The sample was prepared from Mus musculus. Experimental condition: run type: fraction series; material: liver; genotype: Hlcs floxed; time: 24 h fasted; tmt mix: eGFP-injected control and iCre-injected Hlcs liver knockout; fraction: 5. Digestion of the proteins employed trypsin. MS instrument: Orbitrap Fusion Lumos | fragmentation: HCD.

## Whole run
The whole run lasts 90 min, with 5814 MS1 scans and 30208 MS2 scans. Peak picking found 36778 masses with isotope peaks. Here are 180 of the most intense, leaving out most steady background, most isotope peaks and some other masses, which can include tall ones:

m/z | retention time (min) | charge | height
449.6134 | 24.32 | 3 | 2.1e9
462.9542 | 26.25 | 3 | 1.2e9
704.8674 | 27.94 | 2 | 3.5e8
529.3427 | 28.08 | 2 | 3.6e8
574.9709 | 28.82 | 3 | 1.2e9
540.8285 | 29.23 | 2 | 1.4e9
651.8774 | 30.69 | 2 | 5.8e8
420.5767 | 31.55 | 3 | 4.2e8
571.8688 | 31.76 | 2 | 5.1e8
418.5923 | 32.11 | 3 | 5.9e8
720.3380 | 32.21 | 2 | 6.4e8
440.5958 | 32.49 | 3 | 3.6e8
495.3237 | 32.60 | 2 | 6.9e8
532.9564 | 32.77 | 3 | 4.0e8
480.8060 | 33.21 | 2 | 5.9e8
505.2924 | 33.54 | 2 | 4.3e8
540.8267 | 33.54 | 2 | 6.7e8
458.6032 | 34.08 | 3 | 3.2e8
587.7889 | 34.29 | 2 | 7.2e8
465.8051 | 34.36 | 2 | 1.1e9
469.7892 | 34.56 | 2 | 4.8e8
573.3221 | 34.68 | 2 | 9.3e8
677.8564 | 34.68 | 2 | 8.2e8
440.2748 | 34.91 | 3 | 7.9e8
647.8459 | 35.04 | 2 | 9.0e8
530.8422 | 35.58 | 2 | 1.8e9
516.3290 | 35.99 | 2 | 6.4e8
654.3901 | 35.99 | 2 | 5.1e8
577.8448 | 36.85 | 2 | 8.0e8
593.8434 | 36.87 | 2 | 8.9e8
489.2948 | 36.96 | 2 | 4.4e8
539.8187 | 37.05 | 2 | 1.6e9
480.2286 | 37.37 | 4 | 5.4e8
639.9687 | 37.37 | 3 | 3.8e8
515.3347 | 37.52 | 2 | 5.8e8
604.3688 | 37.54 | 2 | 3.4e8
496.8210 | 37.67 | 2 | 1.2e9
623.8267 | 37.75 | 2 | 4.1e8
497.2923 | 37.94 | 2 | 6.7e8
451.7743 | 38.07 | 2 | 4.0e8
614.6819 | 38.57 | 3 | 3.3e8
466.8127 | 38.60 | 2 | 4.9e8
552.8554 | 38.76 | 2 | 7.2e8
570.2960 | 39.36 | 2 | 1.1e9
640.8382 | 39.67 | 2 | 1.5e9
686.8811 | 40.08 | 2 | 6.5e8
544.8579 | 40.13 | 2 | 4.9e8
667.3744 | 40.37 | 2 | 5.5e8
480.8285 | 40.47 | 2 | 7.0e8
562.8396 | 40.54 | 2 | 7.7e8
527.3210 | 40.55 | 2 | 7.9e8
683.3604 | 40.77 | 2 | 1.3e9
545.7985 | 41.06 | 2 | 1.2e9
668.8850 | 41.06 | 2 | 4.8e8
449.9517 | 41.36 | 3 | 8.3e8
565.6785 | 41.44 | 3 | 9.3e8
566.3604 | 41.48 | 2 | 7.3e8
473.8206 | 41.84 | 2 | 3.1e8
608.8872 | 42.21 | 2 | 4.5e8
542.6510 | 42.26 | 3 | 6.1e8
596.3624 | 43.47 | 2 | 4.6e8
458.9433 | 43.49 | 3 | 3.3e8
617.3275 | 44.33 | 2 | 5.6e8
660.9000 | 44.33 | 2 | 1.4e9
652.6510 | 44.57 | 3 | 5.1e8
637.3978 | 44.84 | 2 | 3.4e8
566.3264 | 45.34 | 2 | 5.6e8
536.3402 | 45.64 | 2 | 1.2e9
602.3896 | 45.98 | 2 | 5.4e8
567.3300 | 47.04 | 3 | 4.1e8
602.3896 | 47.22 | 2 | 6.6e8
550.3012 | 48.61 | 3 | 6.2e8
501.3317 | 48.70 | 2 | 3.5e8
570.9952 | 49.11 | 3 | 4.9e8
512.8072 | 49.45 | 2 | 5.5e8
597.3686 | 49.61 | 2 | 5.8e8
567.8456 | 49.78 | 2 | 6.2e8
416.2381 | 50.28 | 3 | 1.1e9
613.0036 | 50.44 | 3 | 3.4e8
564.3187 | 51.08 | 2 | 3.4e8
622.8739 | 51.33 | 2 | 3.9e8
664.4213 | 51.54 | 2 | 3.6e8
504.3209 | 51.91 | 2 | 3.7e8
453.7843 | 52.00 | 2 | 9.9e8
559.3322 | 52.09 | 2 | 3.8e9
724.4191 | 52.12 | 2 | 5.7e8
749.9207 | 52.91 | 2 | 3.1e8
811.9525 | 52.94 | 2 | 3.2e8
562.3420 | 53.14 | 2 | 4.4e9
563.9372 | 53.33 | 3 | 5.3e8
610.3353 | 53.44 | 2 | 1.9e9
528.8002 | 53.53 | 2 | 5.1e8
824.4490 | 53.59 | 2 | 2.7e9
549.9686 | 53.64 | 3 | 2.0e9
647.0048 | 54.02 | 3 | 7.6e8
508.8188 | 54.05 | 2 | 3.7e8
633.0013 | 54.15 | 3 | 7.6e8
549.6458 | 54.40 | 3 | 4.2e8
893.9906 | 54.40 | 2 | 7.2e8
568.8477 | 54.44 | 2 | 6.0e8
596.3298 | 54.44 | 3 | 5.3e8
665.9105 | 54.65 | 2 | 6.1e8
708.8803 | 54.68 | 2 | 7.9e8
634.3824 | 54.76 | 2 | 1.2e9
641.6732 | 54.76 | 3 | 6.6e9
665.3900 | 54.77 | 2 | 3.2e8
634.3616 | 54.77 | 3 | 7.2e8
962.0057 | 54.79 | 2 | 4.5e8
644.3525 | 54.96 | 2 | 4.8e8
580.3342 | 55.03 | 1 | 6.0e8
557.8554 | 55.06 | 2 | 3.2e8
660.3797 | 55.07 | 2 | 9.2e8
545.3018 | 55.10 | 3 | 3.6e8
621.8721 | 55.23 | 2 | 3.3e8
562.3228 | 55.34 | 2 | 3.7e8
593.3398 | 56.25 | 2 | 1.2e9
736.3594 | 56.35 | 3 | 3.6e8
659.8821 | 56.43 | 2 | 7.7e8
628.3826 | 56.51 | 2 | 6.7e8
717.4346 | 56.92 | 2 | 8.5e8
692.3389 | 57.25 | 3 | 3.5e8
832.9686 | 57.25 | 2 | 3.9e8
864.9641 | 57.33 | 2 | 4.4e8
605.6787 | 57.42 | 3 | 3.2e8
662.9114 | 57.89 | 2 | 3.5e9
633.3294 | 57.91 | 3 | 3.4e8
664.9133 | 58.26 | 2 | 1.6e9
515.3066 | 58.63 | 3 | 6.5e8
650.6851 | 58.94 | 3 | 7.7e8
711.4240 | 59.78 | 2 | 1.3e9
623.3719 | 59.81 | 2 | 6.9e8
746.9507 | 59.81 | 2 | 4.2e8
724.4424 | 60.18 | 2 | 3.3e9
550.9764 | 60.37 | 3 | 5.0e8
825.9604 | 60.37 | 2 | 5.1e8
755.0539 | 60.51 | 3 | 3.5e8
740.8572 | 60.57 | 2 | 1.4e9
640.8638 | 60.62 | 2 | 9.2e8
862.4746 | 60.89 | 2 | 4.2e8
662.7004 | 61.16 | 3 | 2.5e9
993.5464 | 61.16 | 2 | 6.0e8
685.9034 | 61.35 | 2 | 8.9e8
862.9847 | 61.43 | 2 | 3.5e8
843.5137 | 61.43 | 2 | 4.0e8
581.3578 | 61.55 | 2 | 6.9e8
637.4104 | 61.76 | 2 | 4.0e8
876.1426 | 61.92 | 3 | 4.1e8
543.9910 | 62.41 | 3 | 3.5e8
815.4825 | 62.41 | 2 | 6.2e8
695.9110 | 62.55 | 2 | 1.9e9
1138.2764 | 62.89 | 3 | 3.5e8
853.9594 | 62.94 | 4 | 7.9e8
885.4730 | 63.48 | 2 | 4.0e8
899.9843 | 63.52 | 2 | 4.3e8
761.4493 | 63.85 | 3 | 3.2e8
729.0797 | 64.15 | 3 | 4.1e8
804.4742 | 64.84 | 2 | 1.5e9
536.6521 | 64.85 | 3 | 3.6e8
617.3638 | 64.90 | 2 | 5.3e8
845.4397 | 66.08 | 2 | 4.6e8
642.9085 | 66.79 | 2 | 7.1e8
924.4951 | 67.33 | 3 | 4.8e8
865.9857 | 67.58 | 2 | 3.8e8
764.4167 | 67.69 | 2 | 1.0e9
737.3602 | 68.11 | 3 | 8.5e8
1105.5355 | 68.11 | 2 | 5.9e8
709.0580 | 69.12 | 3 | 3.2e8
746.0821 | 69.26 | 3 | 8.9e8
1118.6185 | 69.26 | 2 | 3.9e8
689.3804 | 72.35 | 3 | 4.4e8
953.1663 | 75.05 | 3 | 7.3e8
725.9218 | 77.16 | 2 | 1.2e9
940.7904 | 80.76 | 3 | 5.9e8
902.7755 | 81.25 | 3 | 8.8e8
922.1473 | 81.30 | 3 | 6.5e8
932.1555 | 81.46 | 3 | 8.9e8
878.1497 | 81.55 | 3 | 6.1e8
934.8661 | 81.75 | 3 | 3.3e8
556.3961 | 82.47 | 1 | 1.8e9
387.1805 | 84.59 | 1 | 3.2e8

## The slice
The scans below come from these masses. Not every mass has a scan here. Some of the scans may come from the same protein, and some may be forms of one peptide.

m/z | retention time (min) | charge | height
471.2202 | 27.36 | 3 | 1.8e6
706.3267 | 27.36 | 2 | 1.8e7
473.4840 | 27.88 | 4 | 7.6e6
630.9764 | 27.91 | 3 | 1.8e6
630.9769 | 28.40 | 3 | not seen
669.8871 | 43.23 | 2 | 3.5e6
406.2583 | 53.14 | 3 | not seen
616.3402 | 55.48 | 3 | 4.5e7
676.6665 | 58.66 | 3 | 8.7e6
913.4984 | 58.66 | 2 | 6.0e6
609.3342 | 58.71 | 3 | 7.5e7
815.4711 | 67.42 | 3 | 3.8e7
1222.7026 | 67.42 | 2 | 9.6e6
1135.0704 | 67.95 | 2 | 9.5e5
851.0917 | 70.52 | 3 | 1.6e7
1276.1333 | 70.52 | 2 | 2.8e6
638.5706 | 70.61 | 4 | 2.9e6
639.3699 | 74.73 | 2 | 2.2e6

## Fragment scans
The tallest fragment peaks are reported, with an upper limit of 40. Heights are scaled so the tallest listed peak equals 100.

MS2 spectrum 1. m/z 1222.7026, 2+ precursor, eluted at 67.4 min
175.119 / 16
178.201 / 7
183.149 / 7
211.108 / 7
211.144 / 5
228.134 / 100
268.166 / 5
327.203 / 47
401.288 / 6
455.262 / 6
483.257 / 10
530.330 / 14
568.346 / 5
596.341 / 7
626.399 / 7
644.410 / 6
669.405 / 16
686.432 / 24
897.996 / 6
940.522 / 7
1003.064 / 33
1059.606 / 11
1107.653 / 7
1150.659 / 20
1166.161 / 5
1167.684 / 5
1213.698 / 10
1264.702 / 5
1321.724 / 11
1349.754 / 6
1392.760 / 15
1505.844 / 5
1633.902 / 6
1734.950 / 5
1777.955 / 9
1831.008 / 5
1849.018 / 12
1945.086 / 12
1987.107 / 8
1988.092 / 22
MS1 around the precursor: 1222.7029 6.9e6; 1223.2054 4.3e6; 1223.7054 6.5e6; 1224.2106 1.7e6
Top hit: INVLPLGSGAIAGNPLGVDRELLR
Estimated confidence: highly likely, 90%
Assignments:
- b2, 228.13
- b3, 327.20
- y20^2+, 1003.06
- y5, 686.43
- y20-NH3, 1988.09
- y10-NH3, 1150.66
- y1, 175.12
- y5-NH3, 669.41
- y13-NH3, 1392.76
- y4, 530.33
- y21^2+, 1059.61
- y12-NH3, 1321.72
- p-H2O^2+, 1213.70
- PLGSGA internal, 483.26
- y18-NH3, 1777.96
- y20-H2O, 1987.11
- y8-NH3, 940.52
- LP-CO internal, 183.15
- b2-NH3, 211.11
- y3, 401.29
- y16-NH3, 1633.90
- y18^2+, 898.00
- y14-NH3, 1505.84
- y23^2+, 1166.16
- y10, 1167.68
- LP internal, 211.14
- y11-NH3, 1264.70
- PLG internal, 268.17

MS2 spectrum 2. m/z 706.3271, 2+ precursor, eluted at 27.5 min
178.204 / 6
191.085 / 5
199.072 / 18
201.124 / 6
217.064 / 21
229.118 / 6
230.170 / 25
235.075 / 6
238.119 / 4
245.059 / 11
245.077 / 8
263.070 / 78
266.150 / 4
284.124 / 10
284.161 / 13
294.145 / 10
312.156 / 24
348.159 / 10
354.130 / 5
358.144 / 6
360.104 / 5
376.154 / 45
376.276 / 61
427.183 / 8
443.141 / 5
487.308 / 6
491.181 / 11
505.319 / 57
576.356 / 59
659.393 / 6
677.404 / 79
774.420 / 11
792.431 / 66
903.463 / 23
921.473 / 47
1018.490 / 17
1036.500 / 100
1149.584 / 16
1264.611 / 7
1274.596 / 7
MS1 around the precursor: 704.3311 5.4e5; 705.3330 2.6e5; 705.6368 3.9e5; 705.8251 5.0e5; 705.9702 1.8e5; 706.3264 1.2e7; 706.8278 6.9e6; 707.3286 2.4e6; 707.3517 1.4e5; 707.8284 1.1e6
Top hit: M(+15.99)DIDEDTAEK(+229.16)
Estimated confidence: almost certain, 99%
Assignments:
- y7, 1036.50
- y4, 677.40
- b2, 263.07
- y5, 792.43
- y1, 376.28
- y3, 576.36
- y2, 505.32
- y6, 921.47
- b3, 376.15
- intact tag, 230.17
- b3-CH4SO, 312.16
- y6-H2O, 903.46
- b2-CH4SO, 199.07
- y7-H2O, 1018.49
- y8, 1149.58
- b4, 491.18
- b2-H2O, 245.06
- y5-H2O, 774.42
- a3, 348.16
- DE internal, 245.08
- b4-CH4SO, 427.18
- y9, 1264.61
- y2-H2O, 487.31
- a2, 235.08
- DI internal, 229.12
- b3-H2O, 358.14
- DI-CO internal, 201.12
- y4-H2O, 659.39
- DED internal, 360.10

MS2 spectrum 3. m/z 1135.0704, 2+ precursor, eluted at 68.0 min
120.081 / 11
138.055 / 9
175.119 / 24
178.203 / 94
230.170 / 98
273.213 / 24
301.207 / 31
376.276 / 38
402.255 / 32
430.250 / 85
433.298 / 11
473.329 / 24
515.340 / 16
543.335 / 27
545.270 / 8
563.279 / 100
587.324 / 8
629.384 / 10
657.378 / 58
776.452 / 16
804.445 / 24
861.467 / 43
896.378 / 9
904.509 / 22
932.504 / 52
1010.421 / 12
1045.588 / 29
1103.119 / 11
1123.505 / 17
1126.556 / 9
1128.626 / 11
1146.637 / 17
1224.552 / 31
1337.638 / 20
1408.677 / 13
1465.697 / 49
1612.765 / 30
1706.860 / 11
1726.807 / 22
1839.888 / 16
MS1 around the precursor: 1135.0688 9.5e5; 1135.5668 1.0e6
Top hit: (+229.16)-AELNFGAITLNSMDATSER
Estimated confidence: almost certain, 99%
Assignments:
- y5, 563.28
- intact tag, 230.17
- b2, 430.25
- b4, 657.38
- b7, 932.50
- y14, 1465.70
- b6, 861.47
- a2, 402.26
- y11, 1224.55
- b1, 301.21
- y15, 1612.77
- b8, 1045.59
- b3, 543.34
- y1, 175.12
- b5, 804.45
- a1, 273.21
- y16, 1726.81
- a7, 904.51
- y12, 1337.64
- b9, 1146.64
- y10, 1123.51
- a5, 776.45
- a3, 515.34
- y17, 1839.89
- y13, 1408.68
- y9, 1010.42
- b14, 1706.86
- b9-H2O, 1128.63
- imm. F, 120.08
- a4, 629.38
- p-NH3^2+, 1126.56
- y8, 896.38
- y5-H2O, 545.27

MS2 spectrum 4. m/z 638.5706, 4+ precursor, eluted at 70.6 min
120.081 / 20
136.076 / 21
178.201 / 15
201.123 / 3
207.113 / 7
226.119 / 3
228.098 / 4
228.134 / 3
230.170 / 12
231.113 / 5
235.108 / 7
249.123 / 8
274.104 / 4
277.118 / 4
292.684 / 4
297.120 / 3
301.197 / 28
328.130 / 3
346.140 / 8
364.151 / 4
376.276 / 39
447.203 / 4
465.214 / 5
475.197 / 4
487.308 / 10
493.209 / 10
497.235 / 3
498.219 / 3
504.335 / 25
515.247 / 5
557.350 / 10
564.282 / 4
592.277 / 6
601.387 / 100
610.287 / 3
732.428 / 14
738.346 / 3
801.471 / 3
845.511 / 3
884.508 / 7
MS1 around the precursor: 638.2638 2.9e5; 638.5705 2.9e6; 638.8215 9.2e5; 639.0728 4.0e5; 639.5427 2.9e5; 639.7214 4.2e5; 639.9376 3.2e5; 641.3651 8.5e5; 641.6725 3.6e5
Top hit: EFSFVQLSDAYSTGSSLMPQK(+229.16)
Estimated confidence: highly likely, 90%
Assignments:
- y3, 601.39
- y1, 376.28
- y3^2+, 301.20
- y2, 504.34
- imm. Y, 136.08
- imm. F, 120.08
- y4, 732.43
- intact tag, 230.17
- b4-H2O, 493.21
- y2-NH3, 487.31
- a2, 249.12
- b3-H2O, 346.14
- FS-CO internal, 207.11
- FS internal, 235.11
- b5-H2O, 592.28
- b2, 277.12
- SDA internal, 274.10
- b3, 364.15
- y3-NH3^2+, 292.68
- LS internal, 201.12
- y5, 845.51
- b5, 610.29
- VQ internal, 228.13
- PQ internal, 226.12
- b6, 738.35

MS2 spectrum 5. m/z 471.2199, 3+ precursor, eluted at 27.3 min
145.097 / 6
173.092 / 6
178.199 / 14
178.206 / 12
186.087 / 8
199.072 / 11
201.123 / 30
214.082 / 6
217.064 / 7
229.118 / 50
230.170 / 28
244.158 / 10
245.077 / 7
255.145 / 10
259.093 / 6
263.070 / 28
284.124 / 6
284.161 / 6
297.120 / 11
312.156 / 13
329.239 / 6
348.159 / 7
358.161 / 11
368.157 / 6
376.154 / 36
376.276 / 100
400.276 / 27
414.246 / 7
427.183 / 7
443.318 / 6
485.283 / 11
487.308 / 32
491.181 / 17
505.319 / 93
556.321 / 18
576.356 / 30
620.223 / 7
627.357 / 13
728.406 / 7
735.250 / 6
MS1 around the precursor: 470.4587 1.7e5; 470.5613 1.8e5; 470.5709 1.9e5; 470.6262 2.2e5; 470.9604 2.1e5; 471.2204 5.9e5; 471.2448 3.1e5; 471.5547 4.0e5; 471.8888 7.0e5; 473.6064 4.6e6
Same neutral mass as scan 2, in a different charge state and at about the same time. Shared peaks include that scan's b2, b3, b4, y1, y2 and y3.
Top hit: M(+15.99)DIDEDTAEK(+229.16)
Estimated confidence: almost certain, 99%
Assignments:
- y1, 376.28
- y2, 505.32
- DI internal, 229.12
- b3, 376.15
- y2-H2O, 487.31
- DI-CO internal, 201.12
- y3, 576.36
- intact tag, 230.17
- b2, 263.07
- b4, 491.18
- b3-CH4SO, 312.16
- b2-CH4SO, 199.07
- IDE internal, 358.16
- y2-H2O^2+, 244.16
- DE internal, 245.08
- b5, 620.22
- b4-CH4SO, 427.18
- a3, 348.16
- TA internal, 173.09
- TA-CO internal, 145.10
- b6, 735.25

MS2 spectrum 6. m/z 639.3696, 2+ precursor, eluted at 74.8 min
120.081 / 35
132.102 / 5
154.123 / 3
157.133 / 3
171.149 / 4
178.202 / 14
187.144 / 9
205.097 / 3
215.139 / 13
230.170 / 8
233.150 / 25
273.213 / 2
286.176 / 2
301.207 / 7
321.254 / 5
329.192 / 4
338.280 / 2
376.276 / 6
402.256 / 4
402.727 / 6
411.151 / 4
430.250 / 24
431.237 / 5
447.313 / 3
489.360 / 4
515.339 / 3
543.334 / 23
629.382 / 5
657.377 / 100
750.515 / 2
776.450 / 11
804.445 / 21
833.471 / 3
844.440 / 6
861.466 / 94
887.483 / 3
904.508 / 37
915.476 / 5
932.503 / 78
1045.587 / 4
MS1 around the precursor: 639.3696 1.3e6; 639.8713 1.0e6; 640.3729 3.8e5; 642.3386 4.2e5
Relative to scan 3, the neutral mass is about 991.40 Da lighter. Shared peaks include scan 3's b1, b2, b3, b4, b5, b6, b7 and b8. Moved by the same mass: that scan's y10 to 132.10 (y1 here), y11 to 233.15 (y2 here).
Top hit: (+229.16)-AELNFGAITL
Estimated confidence: almost certain, 99%
Assignments:
- b4, 657.38
- b6, 861.47
- b7, 932.50
- a7, 904.51
- imm. F, 120.08
- y2, 233.15
- b2, 430.25
- b3, 543.33
- b5, 804.45
- y2-H2O, 215.14
- a5, 776.45
- intact tag, 230.17
- b1, 301.21
- b6-NH3, 844.44
- a4, 629.38
- y1, 132.10
- b7-NH3, 915.48
- b8, 1045.59
- a2, 402.26
- a3, 515.34
- a6, 833.47
- FG internal, 205.10
- a1, 273.21
- AIT internal, 286.18

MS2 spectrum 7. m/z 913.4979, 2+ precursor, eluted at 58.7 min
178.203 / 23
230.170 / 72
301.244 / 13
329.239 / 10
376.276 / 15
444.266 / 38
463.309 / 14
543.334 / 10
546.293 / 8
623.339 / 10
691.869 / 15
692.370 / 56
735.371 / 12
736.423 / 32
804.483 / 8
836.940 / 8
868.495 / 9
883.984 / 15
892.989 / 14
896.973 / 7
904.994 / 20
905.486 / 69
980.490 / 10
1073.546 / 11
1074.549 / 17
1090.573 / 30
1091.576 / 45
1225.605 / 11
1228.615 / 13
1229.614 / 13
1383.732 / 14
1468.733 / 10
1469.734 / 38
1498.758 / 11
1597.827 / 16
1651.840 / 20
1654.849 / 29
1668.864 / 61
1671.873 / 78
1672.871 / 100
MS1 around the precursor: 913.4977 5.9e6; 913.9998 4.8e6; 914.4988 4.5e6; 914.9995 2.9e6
Top hit: (+229.16)-VDVFREDLC(+57.02)SK(+229.16)
Estimated confidence: almost certain, 99%
Assignments:
- intact tag, 230.17
- b2, 444.27
- y4, 736.42
- b7, 1090.57
- y9^2+, 691.87
- y1, 376.28
- y2, 463.31
- a1, 301.24
- b7-NH3, 1073.55
- b3, 543.33
- b1, 329.24
- y6, 980.49
- y3, 623.34

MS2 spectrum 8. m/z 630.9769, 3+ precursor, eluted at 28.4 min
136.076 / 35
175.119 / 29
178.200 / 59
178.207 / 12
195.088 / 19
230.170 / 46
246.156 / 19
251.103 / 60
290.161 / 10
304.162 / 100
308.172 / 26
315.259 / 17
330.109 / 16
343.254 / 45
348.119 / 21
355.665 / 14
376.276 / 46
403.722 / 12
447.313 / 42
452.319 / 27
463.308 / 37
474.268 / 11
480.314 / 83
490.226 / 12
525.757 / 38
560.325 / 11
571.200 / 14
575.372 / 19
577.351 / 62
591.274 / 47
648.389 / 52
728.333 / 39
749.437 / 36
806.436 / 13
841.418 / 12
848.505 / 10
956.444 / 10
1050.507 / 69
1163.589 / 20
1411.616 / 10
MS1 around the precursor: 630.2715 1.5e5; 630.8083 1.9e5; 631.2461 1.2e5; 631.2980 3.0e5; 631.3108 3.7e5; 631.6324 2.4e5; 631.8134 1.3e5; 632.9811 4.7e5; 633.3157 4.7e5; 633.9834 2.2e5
Top hit: (+229.16)-LHPNDEDIHTAN(+0.98)ER
Estimated confidence: almost certain, 98%
Assignments:
- y2, 304.16
- b2, 480.31
- b7, 1050.51
- y5, 591.27
- intact tag, 230.17
- b1, 343.25
- y6, 728.33
- b7^2+, 525.76
- y1, 175.12
- a2, 452.32
- b8, 1163.59
- a1, 315.26
- y6-H2O^2+, 355.67
- PNDED internal, 571.20
- b5, 806.44
- y7, 841.42
- b5^2+, 403.72
- y4, 490.23
- y8, 956.44
- y12, 1411.62

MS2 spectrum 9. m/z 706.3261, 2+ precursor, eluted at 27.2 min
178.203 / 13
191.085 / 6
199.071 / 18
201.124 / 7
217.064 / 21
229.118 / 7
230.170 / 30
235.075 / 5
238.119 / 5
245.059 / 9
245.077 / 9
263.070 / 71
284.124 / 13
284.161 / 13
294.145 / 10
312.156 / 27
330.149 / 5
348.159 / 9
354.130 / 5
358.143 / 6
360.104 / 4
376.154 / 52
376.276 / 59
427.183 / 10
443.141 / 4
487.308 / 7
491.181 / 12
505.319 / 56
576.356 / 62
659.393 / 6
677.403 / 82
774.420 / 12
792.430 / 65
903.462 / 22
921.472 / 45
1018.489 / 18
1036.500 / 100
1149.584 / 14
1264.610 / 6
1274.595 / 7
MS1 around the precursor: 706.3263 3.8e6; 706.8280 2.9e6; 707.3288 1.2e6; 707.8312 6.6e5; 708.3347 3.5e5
Same neutral mass as scan 5, in a different charge state and at about the same time. Shared peaks include scan 5's b2, b3, b4, y1, y2 and y3.
Top hit: M(+15.99)DIDEDTAEK(+229.16)
Estimated confidence: almost certain, 99%
Assignments:
- y7, 1036.50
- y4, 677.40
- b2, 263.07
- y5, 792.43
- y3, 576.36
- y1, 376.28
- y2, 505.32
- b3, 376.15
- y6, 921.47
- intact tag, 230.17
- b3-CH4SO, 312.16
- y6-H2O, 903.46
- y7-H2O, 1018.49
- b2-CH4SO, 199.07
- y8, 1149.58
- y5-H2O, 774.42
- b4, 491.18
- b4-CH4SO, 427.18
- a3, 348.16
- b2-H2O, 245.06
- DE internal, 245.08
- y2-H2O, 487.31
- DI-CO internal, 201.12
- DI internal, 229.12
- b3-H2O, 358.14
- y9, 1264.61
- y4-H2O, 659.39
- a2, 235.08
- DED internal, 360.10

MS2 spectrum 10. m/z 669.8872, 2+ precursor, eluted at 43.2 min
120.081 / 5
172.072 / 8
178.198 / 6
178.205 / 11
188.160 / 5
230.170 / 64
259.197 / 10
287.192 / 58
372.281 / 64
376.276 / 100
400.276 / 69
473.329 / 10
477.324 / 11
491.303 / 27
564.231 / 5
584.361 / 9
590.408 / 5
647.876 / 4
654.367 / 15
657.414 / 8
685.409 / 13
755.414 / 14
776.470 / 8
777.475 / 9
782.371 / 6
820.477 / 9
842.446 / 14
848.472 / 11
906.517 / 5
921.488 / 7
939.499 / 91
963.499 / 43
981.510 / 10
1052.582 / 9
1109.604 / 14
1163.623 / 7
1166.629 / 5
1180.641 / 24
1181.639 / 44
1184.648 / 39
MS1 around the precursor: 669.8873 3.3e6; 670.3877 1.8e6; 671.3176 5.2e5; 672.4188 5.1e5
Top hit: (+229.16)-GLPSTYN(+0.98)K(+229.16)
Estimated confidence: almost certain, 99%
Assignments:
- y1, 376.28
- y6, 939.50
- b2, 400.28
- a2, 372.28
- intact tag, 230.17
- b1, 287.19
- b7, 963.50
- y2, 491.30
- y3, 654.37
- y4, 755.41
- y5, 842.45
- b5, 685.41
- b6, 848.47
- a1, 259.20
- y7, 1052.58
- a6, 820.48
- b4, 584.36
- a5, 657.41
- y6-H2O, 921.49
- PSTYN(+0.98) internal, 564.23

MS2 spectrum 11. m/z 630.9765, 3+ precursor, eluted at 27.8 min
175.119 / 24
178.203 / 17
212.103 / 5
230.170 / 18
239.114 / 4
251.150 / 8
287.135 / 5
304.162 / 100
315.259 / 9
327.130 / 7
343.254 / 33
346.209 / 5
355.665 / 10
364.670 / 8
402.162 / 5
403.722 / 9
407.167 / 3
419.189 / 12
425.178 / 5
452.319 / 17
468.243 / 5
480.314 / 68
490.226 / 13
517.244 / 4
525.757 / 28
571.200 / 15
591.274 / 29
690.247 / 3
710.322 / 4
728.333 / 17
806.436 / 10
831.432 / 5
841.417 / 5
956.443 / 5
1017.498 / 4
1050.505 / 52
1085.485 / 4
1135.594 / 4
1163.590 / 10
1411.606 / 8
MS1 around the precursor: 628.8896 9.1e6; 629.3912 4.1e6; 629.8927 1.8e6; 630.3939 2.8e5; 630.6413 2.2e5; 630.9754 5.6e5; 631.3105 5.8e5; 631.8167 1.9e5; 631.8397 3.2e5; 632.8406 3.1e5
Same precursor as scan 8. Recurring here: scan 8's y1, y2, y4, y5, y6, y7, y8 and y12.
Top hit: (+229.16)-LHPNDEDIHTAN(+0.98)ER
Estimated confidence: almost certain, 99%
Assignments:
- y2, 304.16
- b2, 480.31
- b7, 1050.51
- b1, 343.25
- y5, 591.27
- b7^2+, 525.76
- y1, 175.12
- intact tag, 230.17
- y6, 728.33
- a2, 452.32
- PNDED internal, 571.20
- y4, 490.23
- y3, 419.19
- b5, 806.44
- b8, 1163.59
- y6-H2O^2+, 355.67
- b5^2+, 403.72
- a1, 315.26
- y6^2+, 364.67
- IH internal, 251.15
- y12, 1411.61
- PND internal, 327.13
- b6^2+, 468.24
- y2-NH3, 287.14
- y7, 841.42
- PN internal, 212.10
- b4^2+, 346.21
- y8, 956.44
- y3-NH3, 402.16
- HTAN(+0.98) internal, 425.18
- HT internal, 239.11
- b7-NH3^2+, 517.24
- y6-H2O, 710.32
- y9, 1085.49
- a8, 1135.59

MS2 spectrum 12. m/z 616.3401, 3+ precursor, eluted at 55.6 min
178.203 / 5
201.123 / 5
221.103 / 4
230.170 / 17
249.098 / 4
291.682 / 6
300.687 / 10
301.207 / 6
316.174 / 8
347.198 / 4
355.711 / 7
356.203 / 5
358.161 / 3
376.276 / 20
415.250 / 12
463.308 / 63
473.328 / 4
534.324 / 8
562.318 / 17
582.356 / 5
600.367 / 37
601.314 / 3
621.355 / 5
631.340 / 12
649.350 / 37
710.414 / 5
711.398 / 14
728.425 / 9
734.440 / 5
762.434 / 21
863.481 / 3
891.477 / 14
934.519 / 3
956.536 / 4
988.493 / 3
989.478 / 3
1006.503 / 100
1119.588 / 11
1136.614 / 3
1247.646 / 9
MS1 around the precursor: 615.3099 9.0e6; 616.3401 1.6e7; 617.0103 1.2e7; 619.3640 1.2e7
Top hit: (+229.16)-ANFSLEDIQHSK(+229.16)
Estimated confidence: almost certain, 99%
Assignments:
- b7, 1006.50
- y2, 463.31
- y3, 600.37
- b4, 649.35
- b5, 762.43
- y1, 376.28
- b3, 562.32
- intact tag, 230.17
- y4-NH3, 711.40
- b6, 891.48
- b2, 415.25
- b4-H2O, 631.34
- b8, 1119.59
- y3^2+, 300.69
- b9, 1247.65
- y4, 728.43
- a3, 534.32
- y4-H2O^2+, 355.71
- y3-H2O^2+, 291.68
- b1, 301.21
- y4-NH3^2+, 356.20
- a5, 734.44
- SL internal, 201.12
- y4-H2O, 710.41
- y3-H2O, 582.36
- a4, 621.36
- y6, 956.54
- b7-NH3, 989.48
- a6, 863.48
- b7-H2O, 988.49
- LED internal, 358.16

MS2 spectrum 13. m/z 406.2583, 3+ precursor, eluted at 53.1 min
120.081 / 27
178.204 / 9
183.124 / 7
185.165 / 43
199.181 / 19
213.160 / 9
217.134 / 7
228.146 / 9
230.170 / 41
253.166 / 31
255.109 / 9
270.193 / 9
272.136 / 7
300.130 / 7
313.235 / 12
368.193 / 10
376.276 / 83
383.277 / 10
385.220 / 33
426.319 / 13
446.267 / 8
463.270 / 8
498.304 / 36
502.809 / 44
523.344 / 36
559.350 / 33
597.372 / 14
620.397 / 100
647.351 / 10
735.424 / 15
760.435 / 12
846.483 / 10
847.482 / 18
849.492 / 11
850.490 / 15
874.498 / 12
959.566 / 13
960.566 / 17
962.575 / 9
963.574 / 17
Top hit: VLIRDPFK(+229.16)
Estimated confidence: almost certain, 99%
Assignments:
- y3, 620.40
- y1, 376.28
- y6^2+, 502.81
- a2, 185.17
- intact tag, 230.17
- LIRD internal, 498.30
- y2, 523.34
- IRD internal, 385.22
- y7^2+, 559.35
- imm. F, 120.08
- y4, 735.42
- b5, 597.37
- y5-NH3, 874.50
- LIR internal, 383.28
- IR internal, 270.19
- b2, 213.16
- y5^2+, 446.27
- RD internal, 272.14

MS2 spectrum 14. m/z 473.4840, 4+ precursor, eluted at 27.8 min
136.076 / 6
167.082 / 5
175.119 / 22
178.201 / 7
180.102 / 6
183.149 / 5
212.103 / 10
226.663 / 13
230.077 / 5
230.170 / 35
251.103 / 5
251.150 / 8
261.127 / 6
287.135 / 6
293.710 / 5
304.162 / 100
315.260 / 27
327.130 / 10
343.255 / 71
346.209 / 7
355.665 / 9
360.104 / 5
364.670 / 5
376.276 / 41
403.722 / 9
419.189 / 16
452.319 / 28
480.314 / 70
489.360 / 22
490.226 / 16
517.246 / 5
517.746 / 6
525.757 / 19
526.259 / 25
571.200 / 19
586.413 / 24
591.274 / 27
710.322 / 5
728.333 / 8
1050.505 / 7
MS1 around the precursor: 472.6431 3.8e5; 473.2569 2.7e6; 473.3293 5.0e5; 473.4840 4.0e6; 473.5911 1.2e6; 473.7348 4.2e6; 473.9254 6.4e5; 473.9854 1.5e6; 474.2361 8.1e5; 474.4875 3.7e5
The same neutral mass as scan 11, in a different charge state and at about the same time. Recurring here: scan 11's b7^2+, y1, y2, y3, y4, y5, y6 and y6^2+.
Top hit: (+229.16)-LHPNDEDIHTAN(+0.98)ER
Estimated confidence: almost certain, 99%
Assignments:
- y2, 304.16
- b1, 343.26
- b2, 480.31
- intact tag, 230.17
- a2, 452.32
- y5, 591.27
- a1, 315.26
- y1, 175.12
- PNDED internal, 571.20
- b7^2+, 525.76
- y3, 419.19
- y4, 490.23
- PND internal, 327.13
- PN internal, 212.10
- b5^2+, 403.72
- y6-H2O^2+, 355.67
- IH internal, 251.15
- y6, 728.33
- b7, 1050.51
- b4^2+, 346.21
- y2-NH3, 287.14
- b7-NH3^2+ 13C, 517.75
- DED internal, 360.10
- ND internal, 230.08
- y6^2+, 364.67
- y6-H2O, 710.32
- b7-NH3^2+, 517.25

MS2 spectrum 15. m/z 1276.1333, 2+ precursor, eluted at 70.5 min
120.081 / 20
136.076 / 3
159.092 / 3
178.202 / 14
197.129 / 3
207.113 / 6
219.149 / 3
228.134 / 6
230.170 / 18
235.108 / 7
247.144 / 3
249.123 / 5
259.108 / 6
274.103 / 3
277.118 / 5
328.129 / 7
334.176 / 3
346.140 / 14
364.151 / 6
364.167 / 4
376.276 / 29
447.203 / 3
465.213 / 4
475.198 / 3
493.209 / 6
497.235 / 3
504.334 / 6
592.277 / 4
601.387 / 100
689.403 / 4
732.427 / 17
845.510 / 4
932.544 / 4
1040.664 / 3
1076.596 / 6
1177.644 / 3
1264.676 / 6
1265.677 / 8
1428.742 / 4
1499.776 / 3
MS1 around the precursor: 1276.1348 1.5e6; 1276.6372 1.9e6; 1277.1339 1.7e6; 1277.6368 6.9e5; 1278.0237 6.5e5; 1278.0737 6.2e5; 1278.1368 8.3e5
The same neutral mass as scan 4, in a different charge state and at about the same time. The peaks in common include that scan's b2, b3, y1, y2, y3, y4 and y5.
Top hit: EFSFVQLSDAYSTGSSLMPQK(+229.16)
Estimated confidence: almost certain, 99%
Assignments:
- y3, 601.39
- y1, 376.28
- imm. F, 120.08
- intact tag, 230.17
- y4, 732.43
- b3-H2O, 346.14
- y10 13C, 1265.68
- FS internal, 235.11
- FS-CO internal, 207.11
- y10, 1264.68
- b4-H2O, 493.21
- VQ internal, 228.13
- b2-H2O, 259.11
- y8, 1076.60
- y2, 504.33
- b3, 364.15
- b2, 277.12
- a2, 249.12
- y5, 845.51
- y6, 932.54
- b5-H2O, 592.28
- imm. Y, 136.08
- SFV internal, 334.18
- SDA internal, 274.10
- FV-CO internal, 219.15
- y9, 1177.64
- FV internal, 247.14

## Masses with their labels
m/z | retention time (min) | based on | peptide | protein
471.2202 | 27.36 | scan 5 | M(+15.99)DIDEDTAEK(+229.16) | Hsd17b7
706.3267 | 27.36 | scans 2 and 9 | M(+15.99)DIDEDTAEK(+229.16) | Hsd17b7
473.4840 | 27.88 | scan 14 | (+229.16)-LHPNDEDIHTAN(+0.98)ER | Asl
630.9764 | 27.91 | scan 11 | (+229.16)-LHPNDEDIHTAN(+0.98)ER | Asl
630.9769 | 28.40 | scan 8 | (+229.16)-LHPNDEDIHTAN(+0.98)ER | Asl
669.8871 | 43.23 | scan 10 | (+229.16)-GLPSTYN(+0.98)K(+229.16) | Asl
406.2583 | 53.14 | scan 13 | VLIRDPFK(+229.16) | As3mt
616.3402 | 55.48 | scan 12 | (+229.16)-ANFSLEDIQHSK(+229.16) | Hsd17b7
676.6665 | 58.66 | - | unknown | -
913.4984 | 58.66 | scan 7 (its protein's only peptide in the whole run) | (+229.16)-VDVFREDLC(+57.02)SK(+229.16) | Psme1 (rests on one peptide)
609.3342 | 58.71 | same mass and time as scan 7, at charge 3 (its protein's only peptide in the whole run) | (+229.16)-VDVFREDLC(+57.02)SK(+229.16) | Psme1 (rests on one peptide)
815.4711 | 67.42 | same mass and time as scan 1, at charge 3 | INVLPLGSGAIAGNPLGVDRELLR | Asl
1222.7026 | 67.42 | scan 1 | INVLPLGSGAIAGNPLGVDRELLR | Asl
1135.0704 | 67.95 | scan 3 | (+229.16)-AELNFGAITLNSMDATSER | Asl
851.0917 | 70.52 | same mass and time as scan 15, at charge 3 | EFSFVQLSDAYSTGSSLMPQK(+229.16) | Asl
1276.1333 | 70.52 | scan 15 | EFSFVQLSDAYSTGSSLMPQK(+229.16) | Asl
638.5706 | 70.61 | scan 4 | EFSFVQLSDAYSTGSSLMPQK(+229.16) | Asl
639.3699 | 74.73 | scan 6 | (+229.16)-AELNFGAITL | Asl

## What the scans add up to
- Scans 1, 3, 4, 6, 8, 10, 11, 14 and 15: 6 peptides of Argininosuccinate lyase (Asl, Q91YI0). These scans cover residues 81-94, 194-236, 267-287 and 316-323 of its 464 residues.
- Scans 2, 5, 9 and 12: 2 peptides of 3-keto-steroid reductase/17-beta-hydroxysteroid dehydrogenase 7 (Hsd17b7, O88736). These scans cover residues 177-188 and 302-311 of its 334 residues.